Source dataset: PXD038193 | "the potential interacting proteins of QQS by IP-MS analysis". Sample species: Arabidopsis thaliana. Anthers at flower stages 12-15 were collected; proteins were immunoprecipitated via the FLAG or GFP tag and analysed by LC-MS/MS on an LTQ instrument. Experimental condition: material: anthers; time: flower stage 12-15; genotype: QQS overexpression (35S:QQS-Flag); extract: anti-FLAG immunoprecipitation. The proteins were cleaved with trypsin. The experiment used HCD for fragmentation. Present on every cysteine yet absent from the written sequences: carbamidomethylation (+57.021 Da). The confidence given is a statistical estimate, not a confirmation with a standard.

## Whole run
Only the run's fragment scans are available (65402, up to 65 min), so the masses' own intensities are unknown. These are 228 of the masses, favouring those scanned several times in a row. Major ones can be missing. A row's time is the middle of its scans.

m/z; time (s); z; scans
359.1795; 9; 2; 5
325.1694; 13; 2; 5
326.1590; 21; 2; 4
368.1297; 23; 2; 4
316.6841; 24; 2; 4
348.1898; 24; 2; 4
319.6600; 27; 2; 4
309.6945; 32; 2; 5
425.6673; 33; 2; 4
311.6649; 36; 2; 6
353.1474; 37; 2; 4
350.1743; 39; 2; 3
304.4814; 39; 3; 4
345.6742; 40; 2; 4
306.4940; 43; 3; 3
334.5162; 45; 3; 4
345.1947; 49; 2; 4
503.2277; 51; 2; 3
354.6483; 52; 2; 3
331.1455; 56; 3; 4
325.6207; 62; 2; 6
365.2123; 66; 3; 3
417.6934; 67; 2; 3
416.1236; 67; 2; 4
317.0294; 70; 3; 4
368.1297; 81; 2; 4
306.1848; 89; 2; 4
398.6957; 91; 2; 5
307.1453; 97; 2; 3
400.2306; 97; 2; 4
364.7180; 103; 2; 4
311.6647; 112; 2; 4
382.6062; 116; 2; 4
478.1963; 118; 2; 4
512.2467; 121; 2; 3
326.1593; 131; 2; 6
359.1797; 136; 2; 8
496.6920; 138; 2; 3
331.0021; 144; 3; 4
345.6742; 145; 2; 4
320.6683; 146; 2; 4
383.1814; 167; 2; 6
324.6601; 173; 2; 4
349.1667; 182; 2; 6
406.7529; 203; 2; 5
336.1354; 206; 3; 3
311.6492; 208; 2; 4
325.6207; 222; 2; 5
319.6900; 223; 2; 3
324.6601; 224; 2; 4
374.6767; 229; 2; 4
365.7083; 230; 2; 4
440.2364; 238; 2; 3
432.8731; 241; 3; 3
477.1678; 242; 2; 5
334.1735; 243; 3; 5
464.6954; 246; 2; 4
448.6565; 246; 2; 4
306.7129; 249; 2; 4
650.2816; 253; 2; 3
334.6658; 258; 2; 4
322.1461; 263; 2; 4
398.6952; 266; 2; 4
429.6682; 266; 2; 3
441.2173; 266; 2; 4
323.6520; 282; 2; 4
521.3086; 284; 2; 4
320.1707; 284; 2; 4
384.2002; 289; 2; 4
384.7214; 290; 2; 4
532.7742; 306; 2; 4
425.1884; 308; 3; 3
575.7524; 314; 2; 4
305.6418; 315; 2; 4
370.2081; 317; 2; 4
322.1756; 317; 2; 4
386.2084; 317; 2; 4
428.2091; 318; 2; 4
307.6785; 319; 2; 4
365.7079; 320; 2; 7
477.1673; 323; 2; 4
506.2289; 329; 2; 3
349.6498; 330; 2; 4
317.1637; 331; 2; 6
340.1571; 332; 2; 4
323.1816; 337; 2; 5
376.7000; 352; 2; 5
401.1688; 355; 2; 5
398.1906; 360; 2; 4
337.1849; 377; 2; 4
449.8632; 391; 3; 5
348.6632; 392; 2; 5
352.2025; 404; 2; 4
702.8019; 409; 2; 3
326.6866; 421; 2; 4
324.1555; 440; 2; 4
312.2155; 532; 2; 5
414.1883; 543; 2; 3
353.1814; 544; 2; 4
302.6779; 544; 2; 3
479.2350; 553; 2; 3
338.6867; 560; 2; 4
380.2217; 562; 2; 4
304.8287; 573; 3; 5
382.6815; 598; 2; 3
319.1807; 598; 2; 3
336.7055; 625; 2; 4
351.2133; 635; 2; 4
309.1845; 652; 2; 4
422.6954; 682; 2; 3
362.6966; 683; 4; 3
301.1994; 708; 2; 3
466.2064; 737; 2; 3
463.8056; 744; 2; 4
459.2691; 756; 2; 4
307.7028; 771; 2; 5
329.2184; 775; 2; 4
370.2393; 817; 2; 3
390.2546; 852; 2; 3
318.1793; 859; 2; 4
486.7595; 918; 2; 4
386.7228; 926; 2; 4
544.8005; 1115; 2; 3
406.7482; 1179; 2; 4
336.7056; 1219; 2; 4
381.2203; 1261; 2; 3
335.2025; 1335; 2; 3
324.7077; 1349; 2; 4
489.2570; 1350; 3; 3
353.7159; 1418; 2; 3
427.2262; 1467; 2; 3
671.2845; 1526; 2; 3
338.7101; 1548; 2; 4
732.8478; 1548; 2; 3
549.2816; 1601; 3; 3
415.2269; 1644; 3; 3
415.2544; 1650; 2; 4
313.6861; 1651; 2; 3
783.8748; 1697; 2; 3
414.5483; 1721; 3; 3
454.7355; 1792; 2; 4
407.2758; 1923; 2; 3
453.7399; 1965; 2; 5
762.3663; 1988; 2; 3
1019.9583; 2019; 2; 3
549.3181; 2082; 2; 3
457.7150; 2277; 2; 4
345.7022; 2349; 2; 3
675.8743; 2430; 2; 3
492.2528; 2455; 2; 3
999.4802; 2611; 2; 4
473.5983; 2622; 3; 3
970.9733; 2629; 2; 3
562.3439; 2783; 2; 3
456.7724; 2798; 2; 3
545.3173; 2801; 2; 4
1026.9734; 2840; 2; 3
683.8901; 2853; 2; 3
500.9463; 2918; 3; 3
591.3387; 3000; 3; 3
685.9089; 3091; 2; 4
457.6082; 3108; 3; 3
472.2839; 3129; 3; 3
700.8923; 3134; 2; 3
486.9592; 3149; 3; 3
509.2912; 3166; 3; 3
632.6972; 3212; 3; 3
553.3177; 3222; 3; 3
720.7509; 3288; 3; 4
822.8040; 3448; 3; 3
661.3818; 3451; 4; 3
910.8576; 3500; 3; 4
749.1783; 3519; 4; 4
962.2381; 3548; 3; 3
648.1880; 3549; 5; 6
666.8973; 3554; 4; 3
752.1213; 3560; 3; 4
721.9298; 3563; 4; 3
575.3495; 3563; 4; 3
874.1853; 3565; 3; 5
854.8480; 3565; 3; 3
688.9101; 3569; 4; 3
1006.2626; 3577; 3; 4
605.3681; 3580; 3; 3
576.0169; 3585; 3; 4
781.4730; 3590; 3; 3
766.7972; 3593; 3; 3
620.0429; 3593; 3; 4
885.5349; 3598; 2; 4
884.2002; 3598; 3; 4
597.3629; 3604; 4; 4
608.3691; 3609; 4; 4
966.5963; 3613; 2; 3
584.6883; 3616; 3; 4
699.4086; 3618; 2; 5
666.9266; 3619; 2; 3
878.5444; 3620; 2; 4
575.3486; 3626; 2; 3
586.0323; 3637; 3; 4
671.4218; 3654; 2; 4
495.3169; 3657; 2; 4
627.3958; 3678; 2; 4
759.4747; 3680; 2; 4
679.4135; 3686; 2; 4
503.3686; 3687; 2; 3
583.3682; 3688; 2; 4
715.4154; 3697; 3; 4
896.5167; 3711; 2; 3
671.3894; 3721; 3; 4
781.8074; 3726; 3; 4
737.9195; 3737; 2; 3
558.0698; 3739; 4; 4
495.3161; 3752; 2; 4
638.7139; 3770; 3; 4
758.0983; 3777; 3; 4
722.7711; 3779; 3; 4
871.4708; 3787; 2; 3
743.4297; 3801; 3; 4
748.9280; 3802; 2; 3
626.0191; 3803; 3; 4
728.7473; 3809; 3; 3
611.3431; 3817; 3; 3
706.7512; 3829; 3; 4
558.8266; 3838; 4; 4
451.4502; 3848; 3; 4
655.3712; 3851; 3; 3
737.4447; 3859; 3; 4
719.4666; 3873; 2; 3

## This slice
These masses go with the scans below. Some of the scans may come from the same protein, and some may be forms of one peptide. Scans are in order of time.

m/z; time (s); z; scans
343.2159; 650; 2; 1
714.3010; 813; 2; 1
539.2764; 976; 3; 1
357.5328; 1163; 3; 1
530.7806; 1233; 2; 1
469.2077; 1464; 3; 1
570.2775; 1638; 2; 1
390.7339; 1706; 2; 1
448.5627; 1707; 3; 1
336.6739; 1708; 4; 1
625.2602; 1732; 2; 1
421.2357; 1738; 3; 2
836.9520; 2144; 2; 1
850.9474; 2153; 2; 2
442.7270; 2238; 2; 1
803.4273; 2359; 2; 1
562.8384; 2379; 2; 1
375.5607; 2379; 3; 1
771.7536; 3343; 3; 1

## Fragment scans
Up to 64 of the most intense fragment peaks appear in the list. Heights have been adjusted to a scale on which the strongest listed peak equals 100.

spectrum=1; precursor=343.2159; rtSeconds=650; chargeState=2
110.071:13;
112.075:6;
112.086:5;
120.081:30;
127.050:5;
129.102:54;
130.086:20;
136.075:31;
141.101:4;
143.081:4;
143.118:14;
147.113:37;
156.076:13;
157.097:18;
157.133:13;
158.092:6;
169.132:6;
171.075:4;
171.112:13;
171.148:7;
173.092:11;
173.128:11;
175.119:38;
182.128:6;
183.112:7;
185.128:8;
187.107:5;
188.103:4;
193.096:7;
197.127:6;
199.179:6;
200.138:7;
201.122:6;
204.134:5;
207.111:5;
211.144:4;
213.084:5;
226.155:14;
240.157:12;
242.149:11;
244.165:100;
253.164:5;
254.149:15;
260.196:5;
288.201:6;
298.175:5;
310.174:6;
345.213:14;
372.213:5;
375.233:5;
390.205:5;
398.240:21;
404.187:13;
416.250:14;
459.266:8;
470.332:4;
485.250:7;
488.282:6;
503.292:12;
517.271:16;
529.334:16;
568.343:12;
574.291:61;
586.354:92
Best hit: VGIATPK (confidence 0.98)
Source protein: Polyadenylate-binding protein RBP47A (RBP47A, F4I3B3) (or a close relative)
Interpreted peaks: 129.102 = a2; 130.086 = y1-NH3; 143.118 = int GI-CO; 147.113 = y1; 157.097 = b2; 157.133 = int IA-CO; 171.112 = int GI; 173.092 = int AT; 185.128 = int IA; 226.155 = y2-H2O; 242.149 = int GIA; 244.165 = y2; 345.213 = y3; 398.240 = y4-H2O; 416.250 = y4; 529.334 = y5; 568.343 = y6-H2O; 586.354 = y6

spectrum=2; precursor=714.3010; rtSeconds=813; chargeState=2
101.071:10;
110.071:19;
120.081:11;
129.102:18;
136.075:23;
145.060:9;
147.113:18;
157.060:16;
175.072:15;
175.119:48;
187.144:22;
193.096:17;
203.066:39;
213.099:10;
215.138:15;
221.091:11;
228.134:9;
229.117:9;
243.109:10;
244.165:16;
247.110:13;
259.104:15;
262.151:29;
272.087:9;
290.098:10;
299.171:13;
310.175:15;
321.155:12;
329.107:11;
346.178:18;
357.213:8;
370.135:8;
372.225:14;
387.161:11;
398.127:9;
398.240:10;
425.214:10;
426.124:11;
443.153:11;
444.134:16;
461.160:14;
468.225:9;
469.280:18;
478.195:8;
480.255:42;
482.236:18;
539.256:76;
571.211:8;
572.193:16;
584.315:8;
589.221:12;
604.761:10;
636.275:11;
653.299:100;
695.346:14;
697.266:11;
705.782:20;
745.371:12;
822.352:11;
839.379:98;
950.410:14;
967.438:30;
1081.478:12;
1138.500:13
Best hit: SDSGNQWNGGYSR (confidence 0.99)
Source protein: Polyadenylate-binding protein RBP47A (RBP47A, F4I3B3)
Interpreted peaks: 101.071 = immonium Q; 136.075 = immonium Y; 145.060 = int SG; 175.072 = a2; 175.119 = y1; 193.096 = int GY-CO; 203.066 = b2; 221.091 = int GY; 243.109 = int NQ; 259.104 = int SGN; 262.151 = y2; 272.087 = b3-H2O; 290.098 = b3; 329.107 = b4-H2O; 387.161 = int SGNQ; 425.214 = y3; 443.153 = b5-H2O; 444.134 = b5-NH3; 461.160 = b5; 482.236 = y4; 539.256 = y5; 571.211 = b6-H2O; 572.193 = b6-NH3; 589.221 = b6; 604.761 = y11-NH3^2; 636.275 = y6-NH3; 653.299 = y6; 705.782 = p-NH3^2; 822.352 = y7-NH3; 839.379 = y7; 950.410 = y8-NH3; 967.438 = y8; 1081.478 = y9; 1138.500 = y10

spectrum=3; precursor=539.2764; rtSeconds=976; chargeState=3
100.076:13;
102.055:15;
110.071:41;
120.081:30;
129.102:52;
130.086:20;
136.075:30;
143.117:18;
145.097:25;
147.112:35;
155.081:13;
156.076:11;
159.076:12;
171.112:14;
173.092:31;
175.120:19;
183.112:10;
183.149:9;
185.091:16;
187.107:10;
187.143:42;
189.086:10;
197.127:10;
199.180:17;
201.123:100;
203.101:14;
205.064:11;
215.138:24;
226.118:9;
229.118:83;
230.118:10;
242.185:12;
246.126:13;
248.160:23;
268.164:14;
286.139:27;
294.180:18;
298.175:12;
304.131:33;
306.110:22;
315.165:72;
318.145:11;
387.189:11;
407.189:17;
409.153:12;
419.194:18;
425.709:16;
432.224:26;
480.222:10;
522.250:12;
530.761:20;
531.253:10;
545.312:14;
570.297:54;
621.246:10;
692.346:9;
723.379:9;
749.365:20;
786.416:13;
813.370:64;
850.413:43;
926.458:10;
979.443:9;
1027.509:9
Best hit: ATITTTTLPSHDETK (confidence 0.90)
Source protein: Cytosolic sulfotransferase 18 (SOT18, Q9C9C9)
Interpreted peaks: 102.055 = immonium E; 110.071 = immonium H; 129.102 = y1-H2O; 130.086 = y1-NH3; 145.097 = a2; 147.112 = y1; 155.081 = b2-H2O; 173.092 = b2; 248.160 = y2; 268.164 = b3-H2O; 298.175 = int LPS; 407.189 = y7^2; 813.370 = y7; 926.458 = y8; 1027.509 = y9

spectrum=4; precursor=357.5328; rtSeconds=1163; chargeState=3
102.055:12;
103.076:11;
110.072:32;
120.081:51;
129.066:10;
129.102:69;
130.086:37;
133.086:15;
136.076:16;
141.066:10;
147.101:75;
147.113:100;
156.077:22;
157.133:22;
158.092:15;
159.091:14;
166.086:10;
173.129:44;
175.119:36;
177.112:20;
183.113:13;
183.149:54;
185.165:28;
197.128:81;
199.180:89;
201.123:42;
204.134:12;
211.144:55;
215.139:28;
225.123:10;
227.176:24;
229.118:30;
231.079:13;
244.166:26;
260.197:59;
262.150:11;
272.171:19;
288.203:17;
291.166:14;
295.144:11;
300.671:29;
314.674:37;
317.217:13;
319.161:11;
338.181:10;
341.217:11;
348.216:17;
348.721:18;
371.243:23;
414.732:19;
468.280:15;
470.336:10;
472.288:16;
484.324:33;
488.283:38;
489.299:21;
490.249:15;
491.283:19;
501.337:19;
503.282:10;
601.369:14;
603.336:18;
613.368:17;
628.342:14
Best hit: ELSLHSIGSK (confidence 0.99)
Source protein: 4-alpha-glucanotransferase DPE2 (DPE2, Q8RXD9)
Interpreted peaks: 102.055 = a1; 110.072 = immonium H; 129.102 = y1-H2O; 130.086 = y1-NH3; 147.113 = y1; 215.139 = a2; 225.123 = b2-H2O; 291.166 = y3; 314.674 = y6^2; 414.732 = y8^2; 491.283 = y5; 628.342 = y6

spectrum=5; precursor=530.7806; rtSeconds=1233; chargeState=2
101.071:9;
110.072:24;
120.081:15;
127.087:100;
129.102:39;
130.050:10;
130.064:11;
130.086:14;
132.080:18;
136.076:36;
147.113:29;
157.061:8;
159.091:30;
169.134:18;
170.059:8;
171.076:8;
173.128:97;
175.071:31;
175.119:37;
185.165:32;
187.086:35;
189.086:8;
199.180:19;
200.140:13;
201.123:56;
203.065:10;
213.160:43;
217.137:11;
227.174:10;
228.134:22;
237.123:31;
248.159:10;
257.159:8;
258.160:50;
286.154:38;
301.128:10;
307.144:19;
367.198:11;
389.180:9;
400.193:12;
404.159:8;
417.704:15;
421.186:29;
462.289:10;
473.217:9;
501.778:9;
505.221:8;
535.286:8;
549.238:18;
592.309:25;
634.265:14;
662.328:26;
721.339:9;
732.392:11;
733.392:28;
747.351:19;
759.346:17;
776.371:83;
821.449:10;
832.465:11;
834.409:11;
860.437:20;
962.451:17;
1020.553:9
Best hit: SLLLENEDK (confidence 0.99)
Source protein: 4-alpha-glucanotransferase DPE2 (DPE2, Q8RXD9)
Interpreted peaks: 129.102 = y1-H2O; 130.086 = y1-NH3; 147.113 = y1; 173.128 = a2; 201.123 = b2; 505.221 = y4; 634.265 = y5; 747.351 = y6; 860.437 = y7
Another precursor seems to contribute: VWNLQNCK, charge 2, m/z 531.26; its peaks: 286.154 = b2; 307.144 = y2; 421.186 = y3; 662.328 = y5; 776.371 = y6; 962.451 = y7

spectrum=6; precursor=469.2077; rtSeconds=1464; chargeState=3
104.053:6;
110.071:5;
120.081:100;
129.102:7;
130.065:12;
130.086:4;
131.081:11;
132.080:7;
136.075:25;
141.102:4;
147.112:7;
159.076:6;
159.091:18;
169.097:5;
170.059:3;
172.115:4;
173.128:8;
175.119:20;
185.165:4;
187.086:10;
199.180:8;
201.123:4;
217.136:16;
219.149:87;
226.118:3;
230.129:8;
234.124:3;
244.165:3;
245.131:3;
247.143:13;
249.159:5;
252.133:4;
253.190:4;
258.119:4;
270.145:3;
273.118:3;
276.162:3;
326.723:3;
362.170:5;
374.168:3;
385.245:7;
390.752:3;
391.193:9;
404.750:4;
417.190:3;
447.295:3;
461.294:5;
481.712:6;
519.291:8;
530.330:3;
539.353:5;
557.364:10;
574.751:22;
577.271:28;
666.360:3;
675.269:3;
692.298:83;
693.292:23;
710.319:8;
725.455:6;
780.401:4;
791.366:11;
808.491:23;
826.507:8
Best hit: AWWEEDEERR (confidence 0.90)
Source protein: 4-alpha-glucanotransferase DPE2 (DPE2, Q8RXD9)
Interpreted peaks: 159.091 = immonium W; 175.119 = y1; 230.129 = a2; 417.190 = y6^2; 481.712 = y7^2; 574.751 = y8^2

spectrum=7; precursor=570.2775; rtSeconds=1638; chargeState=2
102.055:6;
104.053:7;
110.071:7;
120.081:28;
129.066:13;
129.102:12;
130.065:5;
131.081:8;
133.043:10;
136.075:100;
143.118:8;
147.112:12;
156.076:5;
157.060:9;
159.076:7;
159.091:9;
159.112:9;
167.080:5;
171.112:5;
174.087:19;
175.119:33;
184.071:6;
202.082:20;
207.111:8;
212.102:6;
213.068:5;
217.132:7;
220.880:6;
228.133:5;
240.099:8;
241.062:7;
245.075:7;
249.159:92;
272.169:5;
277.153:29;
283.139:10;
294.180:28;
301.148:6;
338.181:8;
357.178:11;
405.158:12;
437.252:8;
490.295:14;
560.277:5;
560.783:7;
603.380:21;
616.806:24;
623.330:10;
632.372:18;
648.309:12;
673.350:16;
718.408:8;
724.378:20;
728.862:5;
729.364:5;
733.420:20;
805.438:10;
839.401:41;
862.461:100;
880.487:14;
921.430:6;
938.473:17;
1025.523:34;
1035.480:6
Best hit: NSVDTWVYR (confidence 0.99)
Source protein: 4-alpha-glucanotransferase DPE2 (DPE2, Q8RXD9)
Interpreted peaks: 136.075 = immonium Y; 159.091 = immonium W; 174.087 = a2; 175.119 = y1; 184.071 = b2-H2O; 202.082 = b2; 283.139 = b3-H2O; 301.148 = b3; 338.181 = y2; 437.252 = y3; 623.330 = y4; 724.378 = y5; 839.401 = y6; 921.430 = y7-NH3; 938.473 = y7; 1025.523 = y8
Another precursor seems to contribute: IYGSDITTLR, charge 2, m/z 569.81; its peaks: 277.153 = b2; 490.295 = y4; 603.380 = y5; 718.408 = y6; 805.438 = y7; 862.461 = y8

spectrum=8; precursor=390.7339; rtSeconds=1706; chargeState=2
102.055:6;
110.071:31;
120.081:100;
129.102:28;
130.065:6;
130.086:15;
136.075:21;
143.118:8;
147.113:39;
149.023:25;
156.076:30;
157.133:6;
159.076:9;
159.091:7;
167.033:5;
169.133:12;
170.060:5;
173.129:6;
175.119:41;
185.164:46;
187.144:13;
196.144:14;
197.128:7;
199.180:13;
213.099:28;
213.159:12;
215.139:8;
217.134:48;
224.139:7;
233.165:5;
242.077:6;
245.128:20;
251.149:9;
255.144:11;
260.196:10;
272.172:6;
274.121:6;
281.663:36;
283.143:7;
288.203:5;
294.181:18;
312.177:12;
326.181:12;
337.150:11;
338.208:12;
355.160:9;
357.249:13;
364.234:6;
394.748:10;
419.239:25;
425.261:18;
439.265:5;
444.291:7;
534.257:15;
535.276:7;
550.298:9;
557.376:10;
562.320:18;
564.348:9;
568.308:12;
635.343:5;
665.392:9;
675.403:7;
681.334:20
Best hit: LVELLGH (confidence 0.85); else something else (confidence 0.15)
Source protein: Importin subunit alpha-4 (IMPA4, O80480) (or a close relative)
Interpreted peaks: 102.055 = immonium E; 110.071 = immonium H; 156.076 = y1; 185.164 = a2; 213.099 = y2; 213.159 = b2; 326.181 = y3; 439.265 = y4; 550.298 = y5-H2O; 568.308 = y5

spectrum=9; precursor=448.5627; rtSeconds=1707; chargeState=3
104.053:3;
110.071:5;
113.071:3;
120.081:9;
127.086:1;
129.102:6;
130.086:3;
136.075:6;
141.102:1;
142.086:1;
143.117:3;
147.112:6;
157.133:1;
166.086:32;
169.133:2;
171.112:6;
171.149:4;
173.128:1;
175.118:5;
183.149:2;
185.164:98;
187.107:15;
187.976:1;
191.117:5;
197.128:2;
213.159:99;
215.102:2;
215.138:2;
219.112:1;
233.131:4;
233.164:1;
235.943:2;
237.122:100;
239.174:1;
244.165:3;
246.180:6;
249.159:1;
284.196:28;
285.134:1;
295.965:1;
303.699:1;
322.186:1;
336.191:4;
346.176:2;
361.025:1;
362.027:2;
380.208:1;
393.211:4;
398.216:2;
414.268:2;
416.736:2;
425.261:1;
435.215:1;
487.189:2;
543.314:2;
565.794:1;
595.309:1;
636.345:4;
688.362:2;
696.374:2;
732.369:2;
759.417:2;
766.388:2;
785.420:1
Best hit: DVIFHHSFDVK (confidence 0.90)
Source protein: 4-alpha-glucanotransferase DPE2 (DPE2, Q8RXD9)
Interpreted peaks: 110.071 = immonium H; 120.081 = immonium F; 129.102 = y1-H2O; 130.086 = y1-NH3; 147.112 = y1; 187.107 = a2; 215.102 = b2; 246.180 = y2; 435.215 = y7^2; 595.309 = y5; 732.369 = y6

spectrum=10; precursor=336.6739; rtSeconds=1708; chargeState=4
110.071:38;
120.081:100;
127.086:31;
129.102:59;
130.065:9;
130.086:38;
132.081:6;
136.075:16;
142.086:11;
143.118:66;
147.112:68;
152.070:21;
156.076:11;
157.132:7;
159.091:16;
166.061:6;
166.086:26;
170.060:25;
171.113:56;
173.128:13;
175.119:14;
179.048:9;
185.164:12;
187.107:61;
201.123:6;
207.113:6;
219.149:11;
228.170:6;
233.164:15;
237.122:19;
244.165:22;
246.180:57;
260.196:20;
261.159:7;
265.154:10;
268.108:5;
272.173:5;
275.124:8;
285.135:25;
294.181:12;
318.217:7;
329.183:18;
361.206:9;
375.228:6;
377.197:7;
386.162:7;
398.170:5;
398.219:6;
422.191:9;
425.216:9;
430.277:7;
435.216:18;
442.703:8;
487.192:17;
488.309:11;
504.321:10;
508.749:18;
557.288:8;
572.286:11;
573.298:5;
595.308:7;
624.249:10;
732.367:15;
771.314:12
The same neutral mass as scan 9, at another charge and at about the same time. Shared peaks include scan 9's y1, y2, y5, y6 and y7^2.
Best hit: DVIFHHSFDVK (confidence 0.99)
Source protein: 4-alpha-glucanotransferase DPE2 (DPE2, Q8RXD9)
Interpreted peaks: 110.071 = immonium H; 120.081 = immonium F; 129.102 = y1-H2O; 130.086 = y1-NH3; 147.112 = y1; 187.107 = a2; 228.170 = y2-H2O; 246.180 = y2; 361.206 = y3; 377.197 = y9^3; 398.219 = int IFH; 422.191 = int FHH; 435.216 = y7^2; 487.192 = int HSFD; 508.749 = y8^2; 595.308 = y5; 732.367 = y6

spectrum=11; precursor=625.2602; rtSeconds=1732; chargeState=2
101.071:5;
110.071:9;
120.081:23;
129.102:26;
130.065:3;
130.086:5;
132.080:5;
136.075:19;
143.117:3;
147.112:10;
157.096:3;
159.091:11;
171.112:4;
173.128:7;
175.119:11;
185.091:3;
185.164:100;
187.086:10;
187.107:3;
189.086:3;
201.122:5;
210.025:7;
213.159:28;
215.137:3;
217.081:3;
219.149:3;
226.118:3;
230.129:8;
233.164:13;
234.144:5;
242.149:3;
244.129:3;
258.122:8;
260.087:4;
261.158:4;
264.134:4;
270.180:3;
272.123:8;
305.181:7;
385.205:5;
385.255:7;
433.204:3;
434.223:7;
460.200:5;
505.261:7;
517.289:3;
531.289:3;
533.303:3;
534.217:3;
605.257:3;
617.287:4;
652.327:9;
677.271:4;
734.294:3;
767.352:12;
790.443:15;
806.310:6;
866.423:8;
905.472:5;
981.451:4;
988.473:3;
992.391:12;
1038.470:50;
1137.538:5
Best hit: AWWEEDEER (confidence 0.90)
Source protein: 4-alpha-glucanotransferase DPE2 (DPE2, Q8RXD9)
Interpreted peaks: 159.091 = immonium W; 175.119 = y1; 230.129 = a2; 258.122 = b2; 433.204 = y3; 677.271 = y5; 806.310 = y6; 992.391 = y7
Another precursor seems to contribute: LVGDVDFAEASK, charge 2, m/z 625.82; its peaks: 147.112 = y1; 213.159 = b2; 234.144 = y2; 270.180 = b3; 305.181 = y3; 385.205 = b4; 434.223 = y4; 505.261 = y5; 652.327 = y6; 767.352 = y7; 866.423 = y8; 981.451 = y9; 1038.470 = y10; 1137.538 = y11

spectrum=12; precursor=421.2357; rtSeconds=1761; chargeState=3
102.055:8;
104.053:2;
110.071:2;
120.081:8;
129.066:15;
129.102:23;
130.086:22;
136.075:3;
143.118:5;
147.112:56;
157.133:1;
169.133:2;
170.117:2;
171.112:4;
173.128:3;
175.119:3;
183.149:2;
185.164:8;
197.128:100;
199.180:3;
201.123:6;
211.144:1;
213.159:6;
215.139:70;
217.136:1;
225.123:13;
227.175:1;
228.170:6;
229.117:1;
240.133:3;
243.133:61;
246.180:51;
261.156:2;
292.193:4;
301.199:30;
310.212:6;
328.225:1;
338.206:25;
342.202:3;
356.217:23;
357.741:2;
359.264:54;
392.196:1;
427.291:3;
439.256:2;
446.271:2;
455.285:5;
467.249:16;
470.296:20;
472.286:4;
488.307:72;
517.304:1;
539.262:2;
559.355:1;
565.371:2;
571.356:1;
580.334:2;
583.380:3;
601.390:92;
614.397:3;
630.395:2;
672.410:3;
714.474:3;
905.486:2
Best hit: VEKPLGVFMNK (confidence 0.90)
Source protein: 4-alpha-glucanotransferase DPE2 (DPE2, Q8RXD9)
Interpreted peaks: 102.055 = immonium E; 104.053 = immonium M; 120.081 = immonium F; 129.102 = y1-H2O; 130.086 = y1-NH3; 147.112 = y1; 201.123 = a2; 229.117 = b2; 261.156 = y2; 392.196 = y3; 517.304 = y9^2; 539.262 = y4; 905.486 = y8

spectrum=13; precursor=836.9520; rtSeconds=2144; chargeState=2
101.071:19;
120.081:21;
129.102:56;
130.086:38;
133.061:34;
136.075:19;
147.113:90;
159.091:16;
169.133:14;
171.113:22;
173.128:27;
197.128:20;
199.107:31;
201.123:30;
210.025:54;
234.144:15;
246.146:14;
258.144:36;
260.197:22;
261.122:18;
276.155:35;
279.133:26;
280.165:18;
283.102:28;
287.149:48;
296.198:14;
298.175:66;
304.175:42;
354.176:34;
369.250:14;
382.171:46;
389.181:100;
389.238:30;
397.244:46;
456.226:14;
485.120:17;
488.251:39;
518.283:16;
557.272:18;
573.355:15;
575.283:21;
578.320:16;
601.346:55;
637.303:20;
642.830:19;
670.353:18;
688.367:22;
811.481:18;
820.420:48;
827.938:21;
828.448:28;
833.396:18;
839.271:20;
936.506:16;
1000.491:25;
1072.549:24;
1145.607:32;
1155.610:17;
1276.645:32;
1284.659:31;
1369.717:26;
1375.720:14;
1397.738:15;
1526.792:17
Best hit: FRPSIPLSQEELEK (confidence 0.99)
Source protein: 4-alpha-glucanotransferase DPE2 (DPE2, Q8RXD9)
Interpreted peaks: 101.071 = immonium Q; 120.081 = immonium F; 129.102 = y1-H2O; 130.086 = y1-NH3; 147.113 = y1; 258.144 = y2-H2O; 276.155 = y2; 280.165 = int PSI-H2O; 287.149 = b2-NH3; 298.175 = int PSI; 304.175 = b2; 389.238 = y3; 397.244 = b7-H2O^2; 488.251 = y8^2; 518.283 = y4; 601.346 = b5; 642.830 = b11^2; 811.481 = b7; 827.938 = p-H2O^2; 1072.549 = y9; 1155.610 = b10; 1284.659 = b11; 1369.717 = y12; 1397.738 = b12; 1526.792 = b13

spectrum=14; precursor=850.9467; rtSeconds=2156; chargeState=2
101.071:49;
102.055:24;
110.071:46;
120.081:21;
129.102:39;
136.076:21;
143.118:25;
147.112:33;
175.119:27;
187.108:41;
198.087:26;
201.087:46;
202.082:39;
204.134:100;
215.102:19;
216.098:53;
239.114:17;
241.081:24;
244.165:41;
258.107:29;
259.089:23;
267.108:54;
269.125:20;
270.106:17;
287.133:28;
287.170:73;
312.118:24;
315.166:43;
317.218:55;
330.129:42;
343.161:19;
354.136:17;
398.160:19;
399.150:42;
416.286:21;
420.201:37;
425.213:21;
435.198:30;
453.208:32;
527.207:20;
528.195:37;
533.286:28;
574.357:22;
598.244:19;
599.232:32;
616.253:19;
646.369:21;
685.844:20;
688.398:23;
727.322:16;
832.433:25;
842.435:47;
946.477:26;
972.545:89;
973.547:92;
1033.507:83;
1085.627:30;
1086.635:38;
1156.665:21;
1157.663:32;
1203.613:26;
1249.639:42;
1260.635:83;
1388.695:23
Best hit: QSAEEAIGNLNGTVIGK (confidence 0.99)
Source protein: Polyadenylate-binding protein RBP47A (RBP47A, F4I3B3)
Interpreted peaks: 101.071 = a1; 102.055 = immonium E; 129.102 = y1-H2O; 147.112 = y1; 187.108 = y2-NH3; 198.087 = b2-H2O; 204.134 = y2; 216.098 = b2; 269.125 = b3-H2O; 270.106 = b3-NH3; 287.133 = b3; 312.118 = int AEE-H2O; 317.218 = y3; 330.129 = int AEE; 399.150 = b4-NH3; 416.286 = y4; 527.207 = b5-H2O; 528.195 = b5-NH3; 574.357 = y6; 598.244 = b6-H2O; 599.232 = b6-NH3; 616.253 = b6; 688.398 = y7; 842.435 = p-NH3^2; 972.545 = y10; 973.547 = y10 13C; 1085.627 = y11; 1086.635 = y11 13C; 1156.665 = y12

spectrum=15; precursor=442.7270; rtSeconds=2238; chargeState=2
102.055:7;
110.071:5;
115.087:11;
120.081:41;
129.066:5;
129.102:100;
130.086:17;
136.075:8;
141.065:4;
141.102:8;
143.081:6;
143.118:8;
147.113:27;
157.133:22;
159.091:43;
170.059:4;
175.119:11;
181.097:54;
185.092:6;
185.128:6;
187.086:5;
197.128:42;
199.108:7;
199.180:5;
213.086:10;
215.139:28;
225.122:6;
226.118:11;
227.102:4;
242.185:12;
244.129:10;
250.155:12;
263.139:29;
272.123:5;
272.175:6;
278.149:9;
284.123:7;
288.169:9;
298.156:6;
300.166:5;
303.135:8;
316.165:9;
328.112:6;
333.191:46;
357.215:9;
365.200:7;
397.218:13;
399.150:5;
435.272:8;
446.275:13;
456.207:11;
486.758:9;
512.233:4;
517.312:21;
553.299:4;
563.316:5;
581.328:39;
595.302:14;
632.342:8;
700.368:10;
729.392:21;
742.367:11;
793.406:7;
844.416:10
Best hit: AAFCFLR (confidence 0.45); else something else (confidence 0.55)
Source protein: 4-alpha-glucanotransferase DPE2 (DPE2, Q8RXD9) (or a close relative), if the peptide is right
Interpreted peaks: 115.087 = a2; 120.081 = immonium F; 143.081 = b2; 175.119 = y1; 298.156 = y4^2; 435.272 = y3; 595.302 = y4; 742.367 = y5

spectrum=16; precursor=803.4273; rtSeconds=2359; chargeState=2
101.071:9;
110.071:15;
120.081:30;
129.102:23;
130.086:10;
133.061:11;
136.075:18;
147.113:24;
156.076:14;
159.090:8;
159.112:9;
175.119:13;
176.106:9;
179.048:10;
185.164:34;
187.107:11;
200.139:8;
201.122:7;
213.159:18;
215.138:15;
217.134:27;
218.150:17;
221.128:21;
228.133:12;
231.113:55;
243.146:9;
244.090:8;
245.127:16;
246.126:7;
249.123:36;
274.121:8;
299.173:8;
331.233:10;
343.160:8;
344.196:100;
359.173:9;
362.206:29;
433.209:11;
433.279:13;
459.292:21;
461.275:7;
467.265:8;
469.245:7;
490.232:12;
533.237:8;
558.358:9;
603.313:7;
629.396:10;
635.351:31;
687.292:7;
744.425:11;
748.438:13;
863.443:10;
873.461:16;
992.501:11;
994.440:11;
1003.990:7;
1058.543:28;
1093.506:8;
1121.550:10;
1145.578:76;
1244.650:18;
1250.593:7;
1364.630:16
Best hit: FTLVSGQEDAVQLAK (confidence 0.99)
Source protein: Metallo-hydrolase/oxidoreductase superfamily protein (T3M22.5, Q9C535)
Interpreted peaks: 101.071 = immonium Q; 120.081 = immonium F; 129.102 = y1-H2O; 130.086 = y1-NH3; 147.113 = y1; 159.112 = int VS-CO; 185.164 = int LV-CO; 187.107 = int VS; 200.139 = y2-H2O; 201.122 = y2-NH3; 213.159 = int LV; 215.138 = int TL; 218.150 = y2; 221.128 = a2; 228.133 = int VQ; 231.113 = b2-H2O; 249.123 = b2; 299.173 = int AVQ; 331.233 = y3; 344.196 = b3-H2O; 362.206 = b3; 433.279 = a4; 459.292 = y4; 461.275 = b4; 558.358 = y5; 629.396 = y6; 744.425 = y7; 873.461 = y8; 1058.543 = y10; 1145.578 = y11; 1244.650 = y12

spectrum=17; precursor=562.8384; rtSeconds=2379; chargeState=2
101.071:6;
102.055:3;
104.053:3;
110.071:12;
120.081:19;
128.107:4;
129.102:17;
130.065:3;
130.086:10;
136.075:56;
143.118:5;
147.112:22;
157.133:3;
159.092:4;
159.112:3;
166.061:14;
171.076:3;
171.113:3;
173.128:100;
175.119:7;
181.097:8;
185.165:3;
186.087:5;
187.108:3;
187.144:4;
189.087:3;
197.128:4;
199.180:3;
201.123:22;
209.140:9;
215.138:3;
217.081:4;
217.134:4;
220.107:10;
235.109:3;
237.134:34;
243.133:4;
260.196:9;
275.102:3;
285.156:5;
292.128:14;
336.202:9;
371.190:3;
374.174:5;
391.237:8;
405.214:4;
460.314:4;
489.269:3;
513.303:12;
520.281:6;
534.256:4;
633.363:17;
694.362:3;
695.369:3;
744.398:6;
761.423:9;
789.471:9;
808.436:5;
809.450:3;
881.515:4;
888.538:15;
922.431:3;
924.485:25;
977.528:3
Best hit: VHVTLDSLLK (confidence 0.99)
Source protein: 4-alpha-glucanotransferase DPE2 (DPE2, Q8RXD9)
Interpreted peaks: 110.071 = immonium H; 129.102 = y1-H2O; 130.086 = y1-NH3; 147.112 = y1; 209.140 = a2; 237.134 = b2; 260.196 = y2; 336.202 = b3; 460.314 = y4; 513.303 = y9^2; 789.471 = y7; 888.538 = y8

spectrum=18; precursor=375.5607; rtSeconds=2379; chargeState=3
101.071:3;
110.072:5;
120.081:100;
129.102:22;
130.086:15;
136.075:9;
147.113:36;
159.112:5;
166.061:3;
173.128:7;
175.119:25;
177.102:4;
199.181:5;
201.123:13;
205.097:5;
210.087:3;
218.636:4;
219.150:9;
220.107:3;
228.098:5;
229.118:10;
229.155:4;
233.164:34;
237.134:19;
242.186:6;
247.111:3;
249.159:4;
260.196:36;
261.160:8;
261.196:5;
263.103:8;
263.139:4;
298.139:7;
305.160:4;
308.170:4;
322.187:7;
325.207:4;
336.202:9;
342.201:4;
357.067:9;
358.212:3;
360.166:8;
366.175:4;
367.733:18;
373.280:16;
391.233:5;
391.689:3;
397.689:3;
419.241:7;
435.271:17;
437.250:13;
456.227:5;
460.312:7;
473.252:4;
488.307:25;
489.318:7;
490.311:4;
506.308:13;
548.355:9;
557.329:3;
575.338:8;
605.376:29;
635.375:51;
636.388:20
Same neutral mass as scan 17, in a different charge state and at about the same time. The peaks in common include scan 17's b2, b3, y1, y2 and y4.
Best hit: VHVTLDSLLK (confidence 0.99)
Source protein: 4-alpha-glucanotransferase DPE2 (DPE2, Q8RXD9)
Interpreted peaks: 110.072 = immonium H; 129.102 = y1-H2O; 130.086 = y1-NH3; 147.113 = y1; 237.134 = b2; 242.186 = y2-H2O; 260.196 = y2; 336.202 = b3; 373.280 = y3; 419.241 = b4-H2O; 437.250 = b4; 460.312 = y4; 557.329 = y5-H2O; 575.338 = y5

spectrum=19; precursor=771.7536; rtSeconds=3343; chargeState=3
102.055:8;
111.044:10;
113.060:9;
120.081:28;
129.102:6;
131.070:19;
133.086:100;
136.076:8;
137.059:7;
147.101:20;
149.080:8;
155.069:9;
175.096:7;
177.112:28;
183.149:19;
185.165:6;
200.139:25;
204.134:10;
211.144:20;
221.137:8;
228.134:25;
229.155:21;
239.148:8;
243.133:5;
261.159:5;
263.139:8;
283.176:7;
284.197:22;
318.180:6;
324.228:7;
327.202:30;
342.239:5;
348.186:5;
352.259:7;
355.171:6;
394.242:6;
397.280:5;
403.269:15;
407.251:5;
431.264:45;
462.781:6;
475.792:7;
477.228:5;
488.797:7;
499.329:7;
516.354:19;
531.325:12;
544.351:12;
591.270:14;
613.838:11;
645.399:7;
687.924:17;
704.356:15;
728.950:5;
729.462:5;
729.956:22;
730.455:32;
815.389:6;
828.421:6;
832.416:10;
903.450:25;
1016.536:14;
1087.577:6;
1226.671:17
Best hit: NLVLNYGALEPLLAQLNENSK (confidence 0.99)
Source protein: Importin subunit alpha-4 (IMPA4, O80480)
Interpreted peaks: 102.055 = immonium E; 129.102 = y1-H2O; 136.076 = immonium Y; 200.139 = a2; 228.134 = b2; 324.228 = int PLL; 327.202 = b3; 348.186 = y3; 477.228 = y4; 591.270 = y5; 613.838 = y11^2; 704.356 = y6; 815.389 = y7-NH3; 828.421 = b8-NH3; 832.416 = y7; 903.450 = y8; 1016.536 = y9; 1087.577 = b10; 1226.671 = y11

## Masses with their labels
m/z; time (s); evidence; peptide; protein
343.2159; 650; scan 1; VGIATPK; RBP47A (or a close relative)
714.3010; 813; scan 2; SDSGNQWNGGYSR; RBP47A
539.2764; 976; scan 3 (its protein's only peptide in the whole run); ATITTTTLPSHDETK; SOT18 (rests on one peptide)
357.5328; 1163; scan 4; ELSLHSIGSK; DPE2
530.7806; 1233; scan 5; SLLLENEDK; DPE2
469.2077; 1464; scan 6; AWWEEDEERR; DPE2
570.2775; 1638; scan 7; NSVDTWVYR; DPE2
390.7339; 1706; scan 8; LVELLGH; IMPA4 (or a close relative)
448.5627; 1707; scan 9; DVIFHHSFDVK; DPE2
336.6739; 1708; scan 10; DVIFHHSFDVK; DPE2
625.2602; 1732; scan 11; AWWEEDEER; DPE2
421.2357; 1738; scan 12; VEKPLGVFMNK; DPE2
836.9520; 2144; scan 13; FRPSIPLSQEELEK; DPE2
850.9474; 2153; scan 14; QSAEEAIGNLNGTVIGK; RBP47A
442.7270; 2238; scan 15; AAFCFLR (only a guess); DPE2 (or a close relative), if the peptide is right
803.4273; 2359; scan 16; FTLVSGQEDAVQLAK; T3M22.5
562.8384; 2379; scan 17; VHVTLDSLLK; DPE2
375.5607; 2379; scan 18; VHVTLDSLLK; DPE2
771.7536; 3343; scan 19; NLVLNYGALEPLLAQLNENSK; IMPA4

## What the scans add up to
- Scans 1, 2 and 14: 3 peptides of Polyadenylate-binding protein RBP47A (RBP47A, F4I3B3). These scans cover residues 287-293, 373-389 and 406-418 of its 445 residues. 1 of the peptides could also come from a close relative.
- Scans 4, 5, 6, 7, 9, 10, 11, 12, 13, 17 and 18: 9 peptides of 4-alpha-glucanotransferase DPE2 (DPE2, Q8RXD9). These scans cover residues 135-156, 243-252, 497-505, 586-599, 665-673, 816-825 and 901-910 of its 955 residues. Scan 15 may belong here too.
- Scans 8 and 19: 2 peptides of Importin subunit alpha-4 (IMPA4, O80480). These scans cover residues 201-221 and 296-302 of its 538 residues. 1 of the peptides could also come from a close relative.